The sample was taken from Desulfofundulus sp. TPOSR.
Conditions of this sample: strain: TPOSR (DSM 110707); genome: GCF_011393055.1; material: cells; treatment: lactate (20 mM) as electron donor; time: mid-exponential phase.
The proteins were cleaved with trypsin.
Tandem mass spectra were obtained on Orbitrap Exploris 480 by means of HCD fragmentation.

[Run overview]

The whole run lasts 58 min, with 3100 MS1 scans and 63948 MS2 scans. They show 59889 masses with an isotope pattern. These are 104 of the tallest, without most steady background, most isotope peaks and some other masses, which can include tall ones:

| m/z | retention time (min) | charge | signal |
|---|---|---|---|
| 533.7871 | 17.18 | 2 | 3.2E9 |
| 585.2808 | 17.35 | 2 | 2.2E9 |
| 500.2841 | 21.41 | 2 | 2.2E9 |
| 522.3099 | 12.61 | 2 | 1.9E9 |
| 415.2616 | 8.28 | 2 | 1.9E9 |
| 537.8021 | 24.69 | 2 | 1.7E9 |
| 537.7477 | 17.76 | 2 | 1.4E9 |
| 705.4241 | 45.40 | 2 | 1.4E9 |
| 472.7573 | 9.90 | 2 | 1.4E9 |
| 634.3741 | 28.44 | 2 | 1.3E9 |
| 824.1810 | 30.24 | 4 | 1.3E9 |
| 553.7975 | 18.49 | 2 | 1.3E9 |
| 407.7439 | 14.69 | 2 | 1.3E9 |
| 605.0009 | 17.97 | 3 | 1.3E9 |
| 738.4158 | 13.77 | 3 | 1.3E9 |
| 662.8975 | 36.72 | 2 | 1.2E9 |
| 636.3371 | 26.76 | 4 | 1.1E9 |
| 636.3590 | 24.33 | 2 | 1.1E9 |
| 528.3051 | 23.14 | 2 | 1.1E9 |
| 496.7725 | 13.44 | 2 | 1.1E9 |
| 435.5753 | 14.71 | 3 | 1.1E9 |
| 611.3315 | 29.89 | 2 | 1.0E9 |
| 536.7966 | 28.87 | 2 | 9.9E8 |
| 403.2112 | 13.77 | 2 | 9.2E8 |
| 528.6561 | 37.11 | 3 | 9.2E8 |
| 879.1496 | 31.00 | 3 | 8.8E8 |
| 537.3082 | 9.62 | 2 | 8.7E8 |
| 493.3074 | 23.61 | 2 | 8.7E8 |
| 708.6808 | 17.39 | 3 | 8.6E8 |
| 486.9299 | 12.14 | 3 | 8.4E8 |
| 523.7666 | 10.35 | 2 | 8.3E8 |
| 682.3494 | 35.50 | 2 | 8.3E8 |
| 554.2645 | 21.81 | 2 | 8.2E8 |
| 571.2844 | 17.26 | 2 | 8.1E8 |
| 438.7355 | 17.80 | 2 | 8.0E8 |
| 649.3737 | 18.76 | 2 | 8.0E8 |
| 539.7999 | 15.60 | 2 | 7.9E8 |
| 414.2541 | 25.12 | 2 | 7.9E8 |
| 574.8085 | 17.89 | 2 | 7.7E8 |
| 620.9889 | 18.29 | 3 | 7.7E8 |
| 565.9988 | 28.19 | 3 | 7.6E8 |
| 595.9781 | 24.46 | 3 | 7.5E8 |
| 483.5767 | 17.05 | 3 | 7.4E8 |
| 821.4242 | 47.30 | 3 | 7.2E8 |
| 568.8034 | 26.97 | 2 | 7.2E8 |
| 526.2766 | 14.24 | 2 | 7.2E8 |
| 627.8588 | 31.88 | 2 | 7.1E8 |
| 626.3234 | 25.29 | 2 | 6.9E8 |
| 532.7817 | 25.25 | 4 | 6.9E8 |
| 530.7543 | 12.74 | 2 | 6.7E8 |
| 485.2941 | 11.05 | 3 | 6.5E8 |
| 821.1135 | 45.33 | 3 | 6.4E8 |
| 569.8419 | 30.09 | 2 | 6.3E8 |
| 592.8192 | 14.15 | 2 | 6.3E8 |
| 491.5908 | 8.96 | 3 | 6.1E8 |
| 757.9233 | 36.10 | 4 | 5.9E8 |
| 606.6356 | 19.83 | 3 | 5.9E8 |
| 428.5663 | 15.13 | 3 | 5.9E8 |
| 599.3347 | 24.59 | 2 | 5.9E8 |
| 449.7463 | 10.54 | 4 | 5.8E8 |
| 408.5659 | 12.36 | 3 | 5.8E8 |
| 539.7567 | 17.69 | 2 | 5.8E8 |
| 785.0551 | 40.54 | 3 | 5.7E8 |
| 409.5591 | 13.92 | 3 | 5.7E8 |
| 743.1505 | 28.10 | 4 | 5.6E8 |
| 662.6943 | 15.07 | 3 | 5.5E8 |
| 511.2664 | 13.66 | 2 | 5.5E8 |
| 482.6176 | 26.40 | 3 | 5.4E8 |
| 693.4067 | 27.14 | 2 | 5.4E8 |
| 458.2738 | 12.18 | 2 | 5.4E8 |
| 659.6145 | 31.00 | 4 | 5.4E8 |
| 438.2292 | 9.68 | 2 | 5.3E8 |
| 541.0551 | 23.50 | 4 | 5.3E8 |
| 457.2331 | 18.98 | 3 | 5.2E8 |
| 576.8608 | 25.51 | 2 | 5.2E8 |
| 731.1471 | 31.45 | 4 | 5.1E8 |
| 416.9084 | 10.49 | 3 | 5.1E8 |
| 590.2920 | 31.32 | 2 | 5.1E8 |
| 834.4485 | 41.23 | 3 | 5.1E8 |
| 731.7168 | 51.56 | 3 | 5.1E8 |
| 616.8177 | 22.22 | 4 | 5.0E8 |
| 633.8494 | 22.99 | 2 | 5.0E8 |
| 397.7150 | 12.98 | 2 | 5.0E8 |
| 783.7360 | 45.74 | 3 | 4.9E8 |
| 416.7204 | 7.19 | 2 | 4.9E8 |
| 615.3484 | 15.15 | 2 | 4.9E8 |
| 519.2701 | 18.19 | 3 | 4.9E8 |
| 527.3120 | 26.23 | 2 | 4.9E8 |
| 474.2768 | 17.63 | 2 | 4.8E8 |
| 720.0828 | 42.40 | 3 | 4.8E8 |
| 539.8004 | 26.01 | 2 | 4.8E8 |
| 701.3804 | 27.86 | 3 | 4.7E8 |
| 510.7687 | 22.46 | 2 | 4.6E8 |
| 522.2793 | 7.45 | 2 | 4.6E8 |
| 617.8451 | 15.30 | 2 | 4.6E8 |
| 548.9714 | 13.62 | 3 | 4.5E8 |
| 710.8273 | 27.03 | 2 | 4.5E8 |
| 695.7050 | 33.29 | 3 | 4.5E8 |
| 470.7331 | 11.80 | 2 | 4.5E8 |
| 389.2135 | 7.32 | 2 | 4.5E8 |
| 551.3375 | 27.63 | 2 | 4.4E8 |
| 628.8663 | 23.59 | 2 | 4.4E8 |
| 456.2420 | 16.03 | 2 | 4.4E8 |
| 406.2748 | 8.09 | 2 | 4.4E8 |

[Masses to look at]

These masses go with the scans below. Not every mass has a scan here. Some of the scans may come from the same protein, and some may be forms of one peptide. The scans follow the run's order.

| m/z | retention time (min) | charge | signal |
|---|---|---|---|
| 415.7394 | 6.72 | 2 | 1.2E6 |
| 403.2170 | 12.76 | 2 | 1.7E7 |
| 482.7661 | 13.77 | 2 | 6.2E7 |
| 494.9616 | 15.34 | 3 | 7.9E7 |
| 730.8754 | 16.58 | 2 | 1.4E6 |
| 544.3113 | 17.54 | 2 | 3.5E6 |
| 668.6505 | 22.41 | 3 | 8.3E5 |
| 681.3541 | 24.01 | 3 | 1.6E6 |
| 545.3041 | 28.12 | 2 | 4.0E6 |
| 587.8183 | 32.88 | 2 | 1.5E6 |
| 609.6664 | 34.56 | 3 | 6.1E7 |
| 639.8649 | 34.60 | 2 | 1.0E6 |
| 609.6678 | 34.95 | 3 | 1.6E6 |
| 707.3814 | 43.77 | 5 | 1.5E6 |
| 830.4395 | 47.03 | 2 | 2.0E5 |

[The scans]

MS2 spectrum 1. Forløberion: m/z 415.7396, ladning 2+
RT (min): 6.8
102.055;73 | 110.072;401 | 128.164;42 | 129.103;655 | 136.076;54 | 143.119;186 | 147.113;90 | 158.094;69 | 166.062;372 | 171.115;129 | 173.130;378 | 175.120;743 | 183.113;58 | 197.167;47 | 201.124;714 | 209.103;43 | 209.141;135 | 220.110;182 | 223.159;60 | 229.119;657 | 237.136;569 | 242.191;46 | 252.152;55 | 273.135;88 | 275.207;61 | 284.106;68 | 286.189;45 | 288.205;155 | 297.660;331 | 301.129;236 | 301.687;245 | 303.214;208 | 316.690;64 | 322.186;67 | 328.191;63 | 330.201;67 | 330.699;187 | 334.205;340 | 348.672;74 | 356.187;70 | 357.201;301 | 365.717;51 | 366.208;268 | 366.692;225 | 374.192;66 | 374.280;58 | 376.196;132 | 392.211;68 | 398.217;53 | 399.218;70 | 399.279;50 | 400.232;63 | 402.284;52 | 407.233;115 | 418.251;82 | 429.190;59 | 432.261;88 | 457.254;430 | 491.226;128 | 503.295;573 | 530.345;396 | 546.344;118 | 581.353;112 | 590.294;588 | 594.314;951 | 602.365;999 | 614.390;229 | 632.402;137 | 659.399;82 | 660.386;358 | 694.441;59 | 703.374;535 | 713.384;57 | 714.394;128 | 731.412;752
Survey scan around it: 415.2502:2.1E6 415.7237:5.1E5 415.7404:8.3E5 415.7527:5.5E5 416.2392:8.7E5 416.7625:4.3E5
Best match: VEVAEKR [probable, 90%]
From: Protein translocase subunit SecD (secD, A0A1M6H7R8, Desulfofundulus thermosubterraneus)
Annotated peaks: 175.120 y1 | 303.214 y2 | 432.261 y3 | 503.295 y4 | 252.152 y4++ | 602.365 y5 | 301.687 y5++ | 731.412 y6 | 366.208 y6++ | 229.119 b2 | 328.191 b3 | 399.218 b4 | 158.094 y1-NH3 | 286.189 y2-NH3 | 713.384 y6-H2O | 714.394 y6-NH3 | 357.201 y6-H2O++ | 201.124 a2 | 407.233 p-NH3++ | 102.055 imm E

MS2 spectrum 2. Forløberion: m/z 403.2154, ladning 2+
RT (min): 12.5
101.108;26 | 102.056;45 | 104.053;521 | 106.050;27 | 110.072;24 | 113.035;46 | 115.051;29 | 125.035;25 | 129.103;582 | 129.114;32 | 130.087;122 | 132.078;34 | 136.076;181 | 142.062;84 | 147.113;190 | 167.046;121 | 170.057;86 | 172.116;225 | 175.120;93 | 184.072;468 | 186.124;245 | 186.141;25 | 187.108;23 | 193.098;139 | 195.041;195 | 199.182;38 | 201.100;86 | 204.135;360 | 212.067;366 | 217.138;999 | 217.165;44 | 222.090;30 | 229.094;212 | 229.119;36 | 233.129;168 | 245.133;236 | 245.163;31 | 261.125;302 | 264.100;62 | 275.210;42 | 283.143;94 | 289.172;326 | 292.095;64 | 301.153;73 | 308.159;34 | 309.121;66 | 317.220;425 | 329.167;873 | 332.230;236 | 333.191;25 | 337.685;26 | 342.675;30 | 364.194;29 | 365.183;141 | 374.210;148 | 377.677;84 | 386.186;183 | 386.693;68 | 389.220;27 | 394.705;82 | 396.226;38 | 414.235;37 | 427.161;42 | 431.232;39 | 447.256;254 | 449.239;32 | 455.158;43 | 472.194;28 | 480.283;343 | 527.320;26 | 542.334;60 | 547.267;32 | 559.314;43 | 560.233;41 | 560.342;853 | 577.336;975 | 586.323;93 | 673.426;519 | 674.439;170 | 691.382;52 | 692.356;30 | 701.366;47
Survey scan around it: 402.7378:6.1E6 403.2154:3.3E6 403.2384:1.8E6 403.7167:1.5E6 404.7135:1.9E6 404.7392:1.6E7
Best match: NNPYLGK [confident, 99%]
From: Protein translocase subunit SecD (secD, A0A1M6H7R8, Desulfofundulus thermosubterraneus)
Annotated peaks: 147.113 y1 | 204.135 y2 | 317.220 y3 | 480.283 y4 | 577.336 y5 | 289.172 y5++ | 691.382 y6 | 229.094 b2 | 129.103 y1-H2O | 130.087 y1-NH3 | 186.124 y2-H2O | 187.108 y2-NH3 | 212.067 b2-NH3 | 309.121 b3-NH3 | 201.100 a2 | 394.705 p-NH3++ | 374.210 internal PYL | 431.232 internal PYLG | 101.108 imm K | 136.076 imm Y

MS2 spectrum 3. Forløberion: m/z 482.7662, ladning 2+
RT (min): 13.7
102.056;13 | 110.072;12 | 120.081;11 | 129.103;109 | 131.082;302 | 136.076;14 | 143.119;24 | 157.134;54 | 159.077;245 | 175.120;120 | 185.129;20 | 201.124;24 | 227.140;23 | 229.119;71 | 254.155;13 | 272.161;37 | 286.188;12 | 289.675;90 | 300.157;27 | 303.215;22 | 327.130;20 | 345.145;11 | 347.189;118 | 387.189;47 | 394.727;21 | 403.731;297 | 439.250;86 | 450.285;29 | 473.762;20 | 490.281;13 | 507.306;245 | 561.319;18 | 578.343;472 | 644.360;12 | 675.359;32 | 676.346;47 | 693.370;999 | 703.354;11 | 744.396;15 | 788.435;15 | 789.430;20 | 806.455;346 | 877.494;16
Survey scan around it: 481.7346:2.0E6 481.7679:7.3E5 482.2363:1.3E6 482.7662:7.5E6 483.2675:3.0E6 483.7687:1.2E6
Best match: SAIDAGFKR [confident, 99%]
From: Protein translocase subunit SecD (secD, A0A1M6H7R8, Desulfofundulus thermosubterraneus)
Annotated peaks: 175.120 y1 | 303.215 y2 | 450.285 y3 | 507.306 y4 | 254.155 y4++ | 578.343 y5 | 289.675 y5++ | 693.370 y6 | 347.189 y6++ | 806.455 y7 | 403.731 y7++ | 877.494 y8 | 439.250 y8++ | 159.077 b2 | 272.161 b3 | 387.189 b4 | 286.188 y2-NH3 | 490.281 y4-NH3 | 561.319 y5-NH3 | 675.359 y6-H2O | 676.346 y6-NH3 | 789.430 y7-NH3 | 394.727 y7-H2O++ | 131.082 a2 | 473.762 p-H2O++ | 157.134 internal AI-CO | 185.129 internal AI | 201.124 internal ID-CO | 229.119 internal ID | 300.157 internal AID | 120.081 imm F

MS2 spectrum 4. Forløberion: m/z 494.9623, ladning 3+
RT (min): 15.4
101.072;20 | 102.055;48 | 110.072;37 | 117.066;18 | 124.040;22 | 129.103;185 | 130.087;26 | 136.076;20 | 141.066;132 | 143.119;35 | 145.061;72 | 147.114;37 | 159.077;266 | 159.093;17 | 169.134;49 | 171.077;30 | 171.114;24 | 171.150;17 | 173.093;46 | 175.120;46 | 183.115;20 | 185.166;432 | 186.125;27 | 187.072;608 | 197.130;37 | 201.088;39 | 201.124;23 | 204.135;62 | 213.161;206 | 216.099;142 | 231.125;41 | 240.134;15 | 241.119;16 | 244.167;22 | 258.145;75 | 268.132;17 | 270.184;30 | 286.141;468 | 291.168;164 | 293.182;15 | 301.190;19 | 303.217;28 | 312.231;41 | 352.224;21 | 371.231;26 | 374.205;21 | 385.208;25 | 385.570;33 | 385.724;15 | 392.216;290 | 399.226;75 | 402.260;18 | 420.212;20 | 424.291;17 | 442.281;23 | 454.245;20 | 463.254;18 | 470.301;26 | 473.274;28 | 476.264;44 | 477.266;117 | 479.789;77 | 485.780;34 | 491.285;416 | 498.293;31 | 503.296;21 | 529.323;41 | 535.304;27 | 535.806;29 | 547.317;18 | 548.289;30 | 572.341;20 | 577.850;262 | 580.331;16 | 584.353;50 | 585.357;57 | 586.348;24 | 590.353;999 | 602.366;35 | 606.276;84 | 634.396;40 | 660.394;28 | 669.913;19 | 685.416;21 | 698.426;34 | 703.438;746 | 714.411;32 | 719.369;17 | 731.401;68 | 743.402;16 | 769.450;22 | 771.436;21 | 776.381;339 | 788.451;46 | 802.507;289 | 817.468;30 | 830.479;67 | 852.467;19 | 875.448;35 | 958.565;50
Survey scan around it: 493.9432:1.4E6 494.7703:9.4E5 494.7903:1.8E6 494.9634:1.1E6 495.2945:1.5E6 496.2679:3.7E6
Compared with scan 1, this peptide measures about 652.40 Da heavier. The peaks in common include that scan's y1, y2, y4, y5 and y6.
Best match: SGALPVKVEVAEKR [probable, 90%]
From: Protein translocase subunit SecD (secD, A0A1M6H7R8, Desulfofundulus thermosubterraneus)
Annotated peaks: 175.120 y1 | 303.217 y2 | 503.296 y4 | 602.366 y5 | 731.401 y6 | 830.479 y7 | 958.565 y8 | 479.789 y8++ | 529.323 y9++ | 577.850 y10++ | 634.396 y11++ | 669.913 y12++ | 698.426 y13++ | 145.061 b2 | 216.099 b3 | 584.353 y5-H2O | 117.066 a2 | 102.055 imm E
Probable second peptide in the scan: GEVIVVTSGK (2+, m/z 494.79): 147.114 y1 | 187.072 b2 | 204.135 y2 | 286.141 b3 | 291.168 y3 | 392.216 y4 | 399.226 b4 | 491.285 y5 | 498.293 b5 | 590.353 y6 | 703.438 y7 | 802.507 y8

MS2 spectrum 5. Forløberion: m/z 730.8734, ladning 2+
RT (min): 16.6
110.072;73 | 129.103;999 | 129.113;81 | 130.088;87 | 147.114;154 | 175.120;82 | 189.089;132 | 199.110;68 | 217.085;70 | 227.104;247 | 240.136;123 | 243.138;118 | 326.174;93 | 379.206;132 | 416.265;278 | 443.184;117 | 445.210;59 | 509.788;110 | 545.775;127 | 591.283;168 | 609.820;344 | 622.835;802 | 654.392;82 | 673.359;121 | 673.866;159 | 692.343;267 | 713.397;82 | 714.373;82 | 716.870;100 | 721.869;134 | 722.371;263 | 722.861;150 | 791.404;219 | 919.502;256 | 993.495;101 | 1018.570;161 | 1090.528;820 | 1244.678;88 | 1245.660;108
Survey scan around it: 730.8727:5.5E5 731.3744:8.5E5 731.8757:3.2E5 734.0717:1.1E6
Best match: DTPEVKVTPDTMK [confident, 99%]
From: Protein translocase subunit SecD (secD, A0A1M6H7R8, Desulfofundulus thermosubterraneus)
Annotated peaks: 147.114 y1 | 379.206 y3 | 591.283 y5 | 692.343 y6 | 791.404 y7 | 919.502 y8 | 1018.570 y9 | 509.788 y9++ | 1244.678 y11 | 622.835 y11++ | 673.359 y12++ | 217.085 b2 | 443.184 b4 | 129.103 y1-H2O | 130.088 y1-NH3 | 189.089 a2 | 721.869 p-H2O++ | 722.371 p-NH3++ | 326.174 internal PEV | 654.392 internal PEVKVT | 673.866 y12++ isotope

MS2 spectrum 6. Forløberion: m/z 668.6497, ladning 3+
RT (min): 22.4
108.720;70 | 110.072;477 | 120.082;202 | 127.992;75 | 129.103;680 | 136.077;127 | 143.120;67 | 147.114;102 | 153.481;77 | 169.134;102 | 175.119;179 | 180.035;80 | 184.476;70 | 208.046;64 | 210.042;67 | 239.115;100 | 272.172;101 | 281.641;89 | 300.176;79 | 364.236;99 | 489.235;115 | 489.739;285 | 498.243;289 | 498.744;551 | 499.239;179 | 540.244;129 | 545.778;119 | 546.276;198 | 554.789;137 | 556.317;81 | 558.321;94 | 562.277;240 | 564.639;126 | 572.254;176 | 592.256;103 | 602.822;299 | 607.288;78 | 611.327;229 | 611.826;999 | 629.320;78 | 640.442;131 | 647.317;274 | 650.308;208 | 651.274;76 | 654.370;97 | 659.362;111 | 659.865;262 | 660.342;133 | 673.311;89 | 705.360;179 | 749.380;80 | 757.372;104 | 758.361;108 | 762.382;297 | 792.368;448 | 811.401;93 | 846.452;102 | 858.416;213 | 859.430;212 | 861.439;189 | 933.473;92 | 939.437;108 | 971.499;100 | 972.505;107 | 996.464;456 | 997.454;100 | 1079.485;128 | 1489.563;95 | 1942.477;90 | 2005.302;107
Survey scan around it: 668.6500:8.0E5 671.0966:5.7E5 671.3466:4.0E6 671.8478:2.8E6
Best match: KGNEYLGVM[+15.9949]GFTEHSYR [confident, 99%]
From: Metal dependent phosphohydrolase (SAMN02745219_01930, A0A1M6H7P5, Desulfofundulus thermosubterraneus)
Annotated peaks: 175.119 y1 | 562.277 y4 | 281.641 y4++ | 792.368 y6 | 939.437 y7 | 996.464 y8 | 572.254 y9++ | 705.360 b6 | 762.382 b7 | 861.439 b8 | 673.311 y5-H2O | 272.172 a3 | 647.317 p-CH4SO+++ | 110.072 imm H | 120.082 imm F | 136.077 imm Y

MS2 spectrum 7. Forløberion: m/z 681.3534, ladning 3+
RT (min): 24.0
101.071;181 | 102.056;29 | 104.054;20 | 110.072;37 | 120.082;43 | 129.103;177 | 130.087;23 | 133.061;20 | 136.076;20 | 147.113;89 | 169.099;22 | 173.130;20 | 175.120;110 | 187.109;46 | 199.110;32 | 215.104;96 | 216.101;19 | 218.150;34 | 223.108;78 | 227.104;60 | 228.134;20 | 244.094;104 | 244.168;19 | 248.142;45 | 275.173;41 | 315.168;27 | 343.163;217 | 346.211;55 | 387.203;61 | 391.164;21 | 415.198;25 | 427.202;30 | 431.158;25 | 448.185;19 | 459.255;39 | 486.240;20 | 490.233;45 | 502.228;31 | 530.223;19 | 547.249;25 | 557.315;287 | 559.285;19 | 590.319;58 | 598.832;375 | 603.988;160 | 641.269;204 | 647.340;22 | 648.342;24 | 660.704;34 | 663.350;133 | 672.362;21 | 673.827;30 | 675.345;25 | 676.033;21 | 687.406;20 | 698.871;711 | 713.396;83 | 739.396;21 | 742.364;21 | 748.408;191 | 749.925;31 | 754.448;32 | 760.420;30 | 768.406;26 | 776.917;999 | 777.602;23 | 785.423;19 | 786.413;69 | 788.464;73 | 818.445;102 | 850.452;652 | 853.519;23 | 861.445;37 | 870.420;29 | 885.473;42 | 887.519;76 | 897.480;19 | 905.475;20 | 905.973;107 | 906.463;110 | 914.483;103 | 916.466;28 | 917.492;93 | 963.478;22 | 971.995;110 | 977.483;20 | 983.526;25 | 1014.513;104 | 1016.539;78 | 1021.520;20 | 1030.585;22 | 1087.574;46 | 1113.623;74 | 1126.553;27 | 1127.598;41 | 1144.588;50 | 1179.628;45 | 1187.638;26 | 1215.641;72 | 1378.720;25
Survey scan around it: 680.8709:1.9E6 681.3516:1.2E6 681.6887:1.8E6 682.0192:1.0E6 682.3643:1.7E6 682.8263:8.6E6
Best match: VDQFGVAEPVIQQQGRDR [confident, 99%]
From: Protein translocase subunit SecD (secD, A0A1M6H7R8, Desulfofundulus thermosubterraneus)
Annotated peaks: 175.120 y1 | 598.832 y10++ | 663.350 y11++ | 698.871 y12++ | 748.408 y13++ | 776.917 y14++ | 850.452 y15++ | 914.483 y16++ | 971.995 y17++ | 215.104 b2 | 343.163 b3 | 490.233 b4 | 547.249 b5 | 486.240 y4-NH3 | 742.364 y6-NH3 | 870.420 y7-NH3 | 1179.628 y10-NH3 | 590.319 y10-NH3++ | 1378.720 y12-H2O | 739.396 y13-H2O++ | 768.406 y14-NH3++ | 905.475 y16-H2O++ | 905.973 y16-NH3++ | 963.478 y17-NH3++ | 530.223 b5-NH3 | 187.109 a2 | 315.168 a3 | 199.110 internal EP-CO | 216.101 internal DQ-CO | 227.104 internal EP | 228.134 internal GVA | 244.094 internal DQ | 391.164 internal DQF | 448.185 internal DQFG | 101.071 imm Q | 102.056 imm E | 120.082 imm F

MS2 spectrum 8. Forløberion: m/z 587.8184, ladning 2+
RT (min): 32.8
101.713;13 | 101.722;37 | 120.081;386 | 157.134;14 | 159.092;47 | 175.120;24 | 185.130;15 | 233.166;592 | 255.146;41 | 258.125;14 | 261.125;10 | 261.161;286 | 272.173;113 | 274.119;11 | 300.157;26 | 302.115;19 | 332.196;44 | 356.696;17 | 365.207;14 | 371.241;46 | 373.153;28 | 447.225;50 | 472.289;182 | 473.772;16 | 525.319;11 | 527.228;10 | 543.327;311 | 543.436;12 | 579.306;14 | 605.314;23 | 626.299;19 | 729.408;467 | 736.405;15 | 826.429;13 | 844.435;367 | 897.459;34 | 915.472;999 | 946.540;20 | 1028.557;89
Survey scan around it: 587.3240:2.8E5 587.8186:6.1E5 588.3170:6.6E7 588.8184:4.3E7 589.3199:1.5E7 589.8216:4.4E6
Best match: NNPIVDSFIR [probable, 90%]
From: Metal dependent phosphohydrolase (SAMN02745219_01930, A0A1M6H7P5, Desulfofundulus thermosubterraneus)
Annotated peaks: 175.120 y1 | 736.405 y6 | 946.540 y8 | 473.772 y8++ | 579.306 p-NH3++ | 120.081 imm F
Probable second peptide in the scan: FLADWATVPR (2+, m/z 588.32): 261.161 b2 | 272.173 y2 | 332.196 b3 | 371.241 y3 | 447.225 b4 | 472.289 y4 | 543.327 y5 | 729.408 y6 | 844.435 y7 | 915.472 y8 | 1028.557 y9

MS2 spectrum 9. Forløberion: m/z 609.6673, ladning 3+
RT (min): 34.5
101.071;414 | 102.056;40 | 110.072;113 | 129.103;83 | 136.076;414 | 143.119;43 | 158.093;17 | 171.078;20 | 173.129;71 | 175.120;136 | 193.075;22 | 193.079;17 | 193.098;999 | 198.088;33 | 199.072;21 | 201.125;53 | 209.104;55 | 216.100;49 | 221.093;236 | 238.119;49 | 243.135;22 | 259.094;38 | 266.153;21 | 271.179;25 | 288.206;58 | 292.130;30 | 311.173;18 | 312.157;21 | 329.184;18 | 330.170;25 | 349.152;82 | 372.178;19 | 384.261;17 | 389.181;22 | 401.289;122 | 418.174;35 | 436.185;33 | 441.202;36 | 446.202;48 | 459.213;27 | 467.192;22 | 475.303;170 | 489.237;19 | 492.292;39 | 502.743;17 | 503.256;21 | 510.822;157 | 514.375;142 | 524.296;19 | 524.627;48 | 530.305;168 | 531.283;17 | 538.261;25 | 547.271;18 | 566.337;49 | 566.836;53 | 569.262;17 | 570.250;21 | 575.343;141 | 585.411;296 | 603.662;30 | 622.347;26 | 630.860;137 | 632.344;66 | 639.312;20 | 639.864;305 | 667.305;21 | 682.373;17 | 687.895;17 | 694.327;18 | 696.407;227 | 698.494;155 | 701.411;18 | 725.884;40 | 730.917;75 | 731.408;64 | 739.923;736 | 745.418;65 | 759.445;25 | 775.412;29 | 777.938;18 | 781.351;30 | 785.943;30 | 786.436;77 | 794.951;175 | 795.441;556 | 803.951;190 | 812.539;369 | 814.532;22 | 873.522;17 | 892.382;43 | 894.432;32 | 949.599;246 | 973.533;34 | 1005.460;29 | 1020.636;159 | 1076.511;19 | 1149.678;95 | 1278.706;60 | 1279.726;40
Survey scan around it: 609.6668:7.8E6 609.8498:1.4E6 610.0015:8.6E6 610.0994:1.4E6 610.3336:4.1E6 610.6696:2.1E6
Best match: GYQSLEEAHNIAILLR [confident, 99%]
From: Protein translocase subunit SecD (secD, A0A1M6H7R8, Desulfofundulus thermosubterraneus)
Annotated peaks: 175.120 y1 | 288.206 y2 | 401.289 y3 | 514.375 y4 | 585.411 y5 | 698.494 y6 | 812.539 y7 | 949.599 y8 | 475.303 y8++ | 1020.636 y9 | 510.822 y9++ | 1149.678 y10 | 575.343 y10++ | 639.864 y11++ | 696.407 y12++ | 739.923 y13++ | 803.951 y14++ | 221.093 b2 | 349.152 b3 | 436.185 b4 | 158.093 y1-NH3 | 271.179 y2-NH3 | 384.261 y3-NH3 | 566.337 y10-H2O++ | 630.860 y11-H2O++ | 687.895 y12-NH3++ | 730.917 y13-H2O++ | 731.408 y13-NH3++ | 794.951 y14-H2O++ | 795.441 y14-NH3++ | 418.174 b4-H2O | 193.098 a2 | 603.662 p-H2O+++ | 173.129 internal SL-CO | 198.088 internal QS-H2O | 201.125 internal SL | 209.104 internal AH | 216.100 internal QS | 243.135 internal LE | 259.094 internal EE | 292.130 internal YQ | 311.173 internal QSL-H2O | 312.157 internal SLE-H2O | 329.184 internal QSL | 330.170 internal SLE | 372.178 internal LEE | 459.213 internal SLEE | 467.192 internal EEAH | 101.071 imm Q | 102.056 imm E | 110.072 imm H | 136.076 imm Y | 566.836 y10-H2O++ isotope

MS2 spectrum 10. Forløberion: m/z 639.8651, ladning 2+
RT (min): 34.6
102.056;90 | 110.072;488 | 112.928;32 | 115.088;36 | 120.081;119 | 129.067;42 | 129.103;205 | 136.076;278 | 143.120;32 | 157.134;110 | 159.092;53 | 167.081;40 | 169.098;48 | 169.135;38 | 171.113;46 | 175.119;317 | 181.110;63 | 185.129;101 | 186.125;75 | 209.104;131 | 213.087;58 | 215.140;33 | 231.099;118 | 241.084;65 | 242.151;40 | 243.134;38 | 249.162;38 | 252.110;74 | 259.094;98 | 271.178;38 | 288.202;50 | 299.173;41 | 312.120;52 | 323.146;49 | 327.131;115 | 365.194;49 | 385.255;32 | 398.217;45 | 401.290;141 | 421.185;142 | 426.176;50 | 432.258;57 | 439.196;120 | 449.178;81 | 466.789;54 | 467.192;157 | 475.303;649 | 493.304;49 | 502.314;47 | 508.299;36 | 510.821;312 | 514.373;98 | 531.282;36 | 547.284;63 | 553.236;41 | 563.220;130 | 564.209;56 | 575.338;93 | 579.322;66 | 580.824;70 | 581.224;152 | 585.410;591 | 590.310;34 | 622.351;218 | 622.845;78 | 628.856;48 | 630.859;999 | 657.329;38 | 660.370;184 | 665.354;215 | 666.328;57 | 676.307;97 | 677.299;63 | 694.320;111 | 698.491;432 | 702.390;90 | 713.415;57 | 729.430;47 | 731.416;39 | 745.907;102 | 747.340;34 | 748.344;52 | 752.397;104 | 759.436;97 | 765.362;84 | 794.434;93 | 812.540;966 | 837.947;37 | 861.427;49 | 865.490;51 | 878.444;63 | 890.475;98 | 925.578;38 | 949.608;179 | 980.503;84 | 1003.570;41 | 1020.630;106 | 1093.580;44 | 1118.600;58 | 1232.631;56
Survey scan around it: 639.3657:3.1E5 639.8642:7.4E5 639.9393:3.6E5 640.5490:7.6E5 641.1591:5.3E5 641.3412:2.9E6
Relative to scan 9, this peptide measures about 548.26 Da lighter. Shared peaks include that scan's y5, y6, y7, y8, y8++, y9, y9++ and y10++.
Best match: EEAHNIAILLR [confident, 99%]
From: Protein translocase subunit SecD (secD, A0A1M6H7R8, Desulfofundulus thermosubterraneus)
Annotated peaks: 175.119 y1 | 288.202 y2 | 401.290 y3 | 514.373 y4 | 585.410 y5 | 698.491 y6 | 812.540 y7 | 949.608 y8 | 475.303 y8++ | 1020.630 y9 | 510.821 y9++ | 575.338 y10++ | 259.094 b2 | 467.192 b4 | 581.224 b5 | 694.320 b6 | 765.362 b7 | 878.444 b8 | 271.178 y2-NH3 | 466.789 y8-NH3++ | 502.314 y9-NH3++ | 241.084 b2-H2O | 312.120 b3-H2O | 449.178 b4-H2O | 563.220 b5-H2O | 564.209 b5-NH3 | 676.307 b6-H2O | 677.299 b6-NH3 | 747.340 b7-H2O | 861.427 b8-NH3 | 102.056 a1 | 231.099 a2 | 439.196 a4 | 553.236 a5 | 666.328 a6 | 630.859 p-H2O++ | 157.134 internal IA-CO | 181.110 internal AH-CO | 185.129 internal IA | 209.104 internal AH | 252.110 internal HN | 299.173 internal NIA | 323.146 internal AHN | 365.194 internal HNI | 110.072 imm H

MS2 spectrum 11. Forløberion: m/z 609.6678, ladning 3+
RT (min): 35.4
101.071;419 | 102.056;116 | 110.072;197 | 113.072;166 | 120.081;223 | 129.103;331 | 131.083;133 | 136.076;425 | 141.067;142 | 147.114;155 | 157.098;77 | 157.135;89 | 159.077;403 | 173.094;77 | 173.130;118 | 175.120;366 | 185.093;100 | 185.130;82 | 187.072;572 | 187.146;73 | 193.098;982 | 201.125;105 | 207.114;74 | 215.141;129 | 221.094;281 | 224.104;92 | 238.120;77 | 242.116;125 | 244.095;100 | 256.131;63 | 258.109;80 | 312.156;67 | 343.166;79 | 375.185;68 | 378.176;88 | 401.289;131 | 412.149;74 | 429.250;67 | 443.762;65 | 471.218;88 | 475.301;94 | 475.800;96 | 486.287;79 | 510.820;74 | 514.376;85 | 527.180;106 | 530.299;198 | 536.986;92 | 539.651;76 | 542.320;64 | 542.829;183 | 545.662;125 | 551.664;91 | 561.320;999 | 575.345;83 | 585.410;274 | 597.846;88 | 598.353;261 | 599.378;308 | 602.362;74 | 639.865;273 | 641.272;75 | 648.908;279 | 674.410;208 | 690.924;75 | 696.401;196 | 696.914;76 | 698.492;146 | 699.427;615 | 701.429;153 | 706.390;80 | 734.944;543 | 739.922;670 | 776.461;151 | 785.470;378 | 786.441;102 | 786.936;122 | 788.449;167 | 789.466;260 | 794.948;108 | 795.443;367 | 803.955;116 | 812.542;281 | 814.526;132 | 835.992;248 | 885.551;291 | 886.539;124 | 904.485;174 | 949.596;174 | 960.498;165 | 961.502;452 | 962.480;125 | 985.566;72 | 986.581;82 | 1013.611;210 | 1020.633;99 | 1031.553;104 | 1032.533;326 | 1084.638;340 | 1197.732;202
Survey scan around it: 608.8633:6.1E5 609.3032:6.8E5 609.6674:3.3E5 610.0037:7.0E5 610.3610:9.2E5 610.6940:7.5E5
The same precursor as scan 9. Recurring here: that scan's y8++, y9, y9++, y10++, y11++, y12++, y13++ and y14++.
Best match: GYQSLEEAHNIAILLR [confident, 99%]
From: Protein translocase subunit SecD (secD, A0A1M6H7R8, Desulfofundulus thermosubterraneus)
Annotated peaks: 175.120 y1 | 401.289 y3 | 514.376 y4 | 585.410 y5 | 698.492 y6 | 812.542 y7 | 949.596 y8 | 475.301 y8++ | 1020.633 y9 | 510.820 y9++ | 575.345 y10++ | 639.865 y11++ | 696.401 y12++ | 739.922 y13++ | 803.955 y14++ | 221.094 b2 | 794.948 y14-H2O++ | 795.443 y14-NH3++ | 193.098 a2 | 101.071 imm Q | 102.056 imm E | 110.072 imm H | 136.076 imm Y | 475.800 y8++ isotope

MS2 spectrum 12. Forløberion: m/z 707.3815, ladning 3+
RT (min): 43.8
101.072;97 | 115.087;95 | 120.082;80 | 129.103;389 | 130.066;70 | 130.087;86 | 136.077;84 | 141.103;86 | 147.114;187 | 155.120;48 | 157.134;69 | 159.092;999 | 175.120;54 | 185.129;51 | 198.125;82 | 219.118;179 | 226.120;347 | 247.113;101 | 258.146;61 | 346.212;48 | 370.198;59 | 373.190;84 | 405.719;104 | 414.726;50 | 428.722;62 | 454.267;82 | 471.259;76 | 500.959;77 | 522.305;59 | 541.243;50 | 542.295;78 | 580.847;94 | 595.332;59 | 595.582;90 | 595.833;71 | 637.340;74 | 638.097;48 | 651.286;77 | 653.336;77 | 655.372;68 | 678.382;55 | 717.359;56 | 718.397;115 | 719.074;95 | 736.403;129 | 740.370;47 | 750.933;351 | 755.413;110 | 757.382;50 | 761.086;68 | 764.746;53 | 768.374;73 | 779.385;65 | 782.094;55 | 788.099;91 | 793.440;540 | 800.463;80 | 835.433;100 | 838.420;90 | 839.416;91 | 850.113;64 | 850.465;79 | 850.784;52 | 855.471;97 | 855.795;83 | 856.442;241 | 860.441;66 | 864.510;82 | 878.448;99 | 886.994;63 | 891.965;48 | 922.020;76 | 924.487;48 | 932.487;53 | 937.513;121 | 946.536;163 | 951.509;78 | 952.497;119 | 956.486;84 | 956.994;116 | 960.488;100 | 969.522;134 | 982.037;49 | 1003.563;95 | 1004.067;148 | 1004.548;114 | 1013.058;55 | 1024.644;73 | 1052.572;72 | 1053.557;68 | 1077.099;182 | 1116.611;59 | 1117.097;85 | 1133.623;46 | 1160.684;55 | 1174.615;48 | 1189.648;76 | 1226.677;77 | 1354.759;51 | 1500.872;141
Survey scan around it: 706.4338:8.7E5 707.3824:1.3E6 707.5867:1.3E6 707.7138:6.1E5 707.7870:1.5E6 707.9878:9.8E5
Best match: MITLEDIKNNPIVDSFIR isolated at M+2 [probable, 85%]; none of these [unlikely, 15%]
From: Metal dependent phosphohydrolase (SAMN02745219_01930, A0A1M6H7P5, Desulfofundulus thermosubterraneus)
Annotated peaks: 175.120 y1 | 522.305 y4 | 637.340 y5 | 736.403 y6 | 946.536 y8 | 1174.615 y10 | 886.994 y15++ | 937.513 y16++ | 718.397 y6-H2O | 120.082 imm F

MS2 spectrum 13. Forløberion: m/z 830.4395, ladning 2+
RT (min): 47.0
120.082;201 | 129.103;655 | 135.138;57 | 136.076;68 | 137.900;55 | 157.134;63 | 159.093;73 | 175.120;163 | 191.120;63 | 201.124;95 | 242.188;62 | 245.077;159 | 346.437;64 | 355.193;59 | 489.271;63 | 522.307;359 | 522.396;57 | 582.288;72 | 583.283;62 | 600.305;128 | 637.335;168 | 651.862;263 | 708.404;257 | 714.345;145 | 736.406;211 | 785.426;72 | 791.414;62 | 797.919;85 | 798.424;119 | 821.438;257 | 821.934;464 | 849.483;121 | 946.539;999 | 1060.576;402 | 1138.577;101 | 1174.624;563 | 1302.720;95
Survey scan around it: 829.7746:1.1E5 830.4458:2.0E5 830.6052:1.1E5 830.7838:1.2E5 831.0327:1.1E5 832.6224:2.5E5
Relative to scan 8, the neutral mass is about 485.24 Da heavier. Recurring here: that scan's y1, y6 and y8.
Best match: EDIKNNPIVDSFIR [confident, 99%]
From: Metal dependent phosphohydrolase (SAMN02745219_01930, A0A1M6H7P5, Desulfofundulus thermosubterraneus)
Annotated peaks: 175.120 y1 | 522.307 y4 | 637.335 y5 | 736.406 y6 | 849.483 y7 | 946.539 y8 | 1060.576 y9 | 1174.624 y10 | 1302.720 y11 | 651.862 y11++ | 708.404 y12++ | 245.077 b2 | 600.305 b5 | 714.345 b6 | 1138.577 b10 | 582.288 b5-H2O | 583.283 b5-NH3 | 821.438 p-H2O++ | 821.934 p-NH3++ | 242.188 internal IK | 120.082 imm F

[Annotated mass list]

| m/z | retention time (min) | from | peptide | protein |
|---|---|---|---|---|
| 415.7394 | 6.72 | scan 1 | VEVAEKR | secD |
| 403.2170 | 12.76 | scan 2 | NNPYLGK | secD |
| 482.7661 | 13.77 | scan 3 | SAIDAGFKR | secD |
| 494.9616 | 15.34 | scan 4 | SGALPVKVEVAEKR | secD |
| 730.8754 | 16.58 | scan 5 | DTPEVKVTPDTMK | secD |
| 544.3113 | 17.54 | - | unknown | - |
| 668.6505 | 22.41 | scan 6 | KGNEYLGVM[+15.9949]GFTEHSYR | Metal dependent phosphohydrolase (A0A1M6H7P5) |
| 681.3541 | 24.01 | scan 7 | VDQFGVAEPVIQQQGRDR | secD |
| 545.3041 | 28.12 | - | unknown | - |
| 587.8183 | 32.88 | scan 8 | NNPIVDSFIR | Metal dependent phosphohydrolase (A0A1M6H7P5) |
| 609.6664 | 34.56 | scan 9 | GYQSLEEAHNIAILLR | secD |
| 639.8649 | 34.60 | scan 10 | EEAHNIAILLR | secD |
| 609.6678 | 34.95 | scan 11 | GYQSLEEAHNIAILLR | secD |
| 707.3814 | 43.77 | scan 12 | MITLEDIKNNPIVDSFIR isolated at M+2 | Metal dependent phosphohydrolase (A0A1M6H7P5) |
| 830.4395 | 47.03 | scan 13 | EDIKNNPIVDSFIR | Metal dependent phosphohydrolase (A0A1M6H7P5) |

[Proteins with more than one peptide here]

- Scans 1, 2, 3, 4, 5, 7, 9, 10 and 11: 8 peptides of Protein translocase subunit SecD (secD, A0A1M6H7R8, Desulfofundulus thermosubterraneus). These scans cover residues 30-36, 62-74, 84-101, 208-237 and 337-345 of its 415 residues.
- Scans 6, 8, 12 and 13: 4 peptides of Metal dependent phosphohydrolase (SAMN02745219_01930, A0A1M6H7P5, Desulfofundulus thermosubterraneus). These scans cover residues 1-35 of its 219 residues.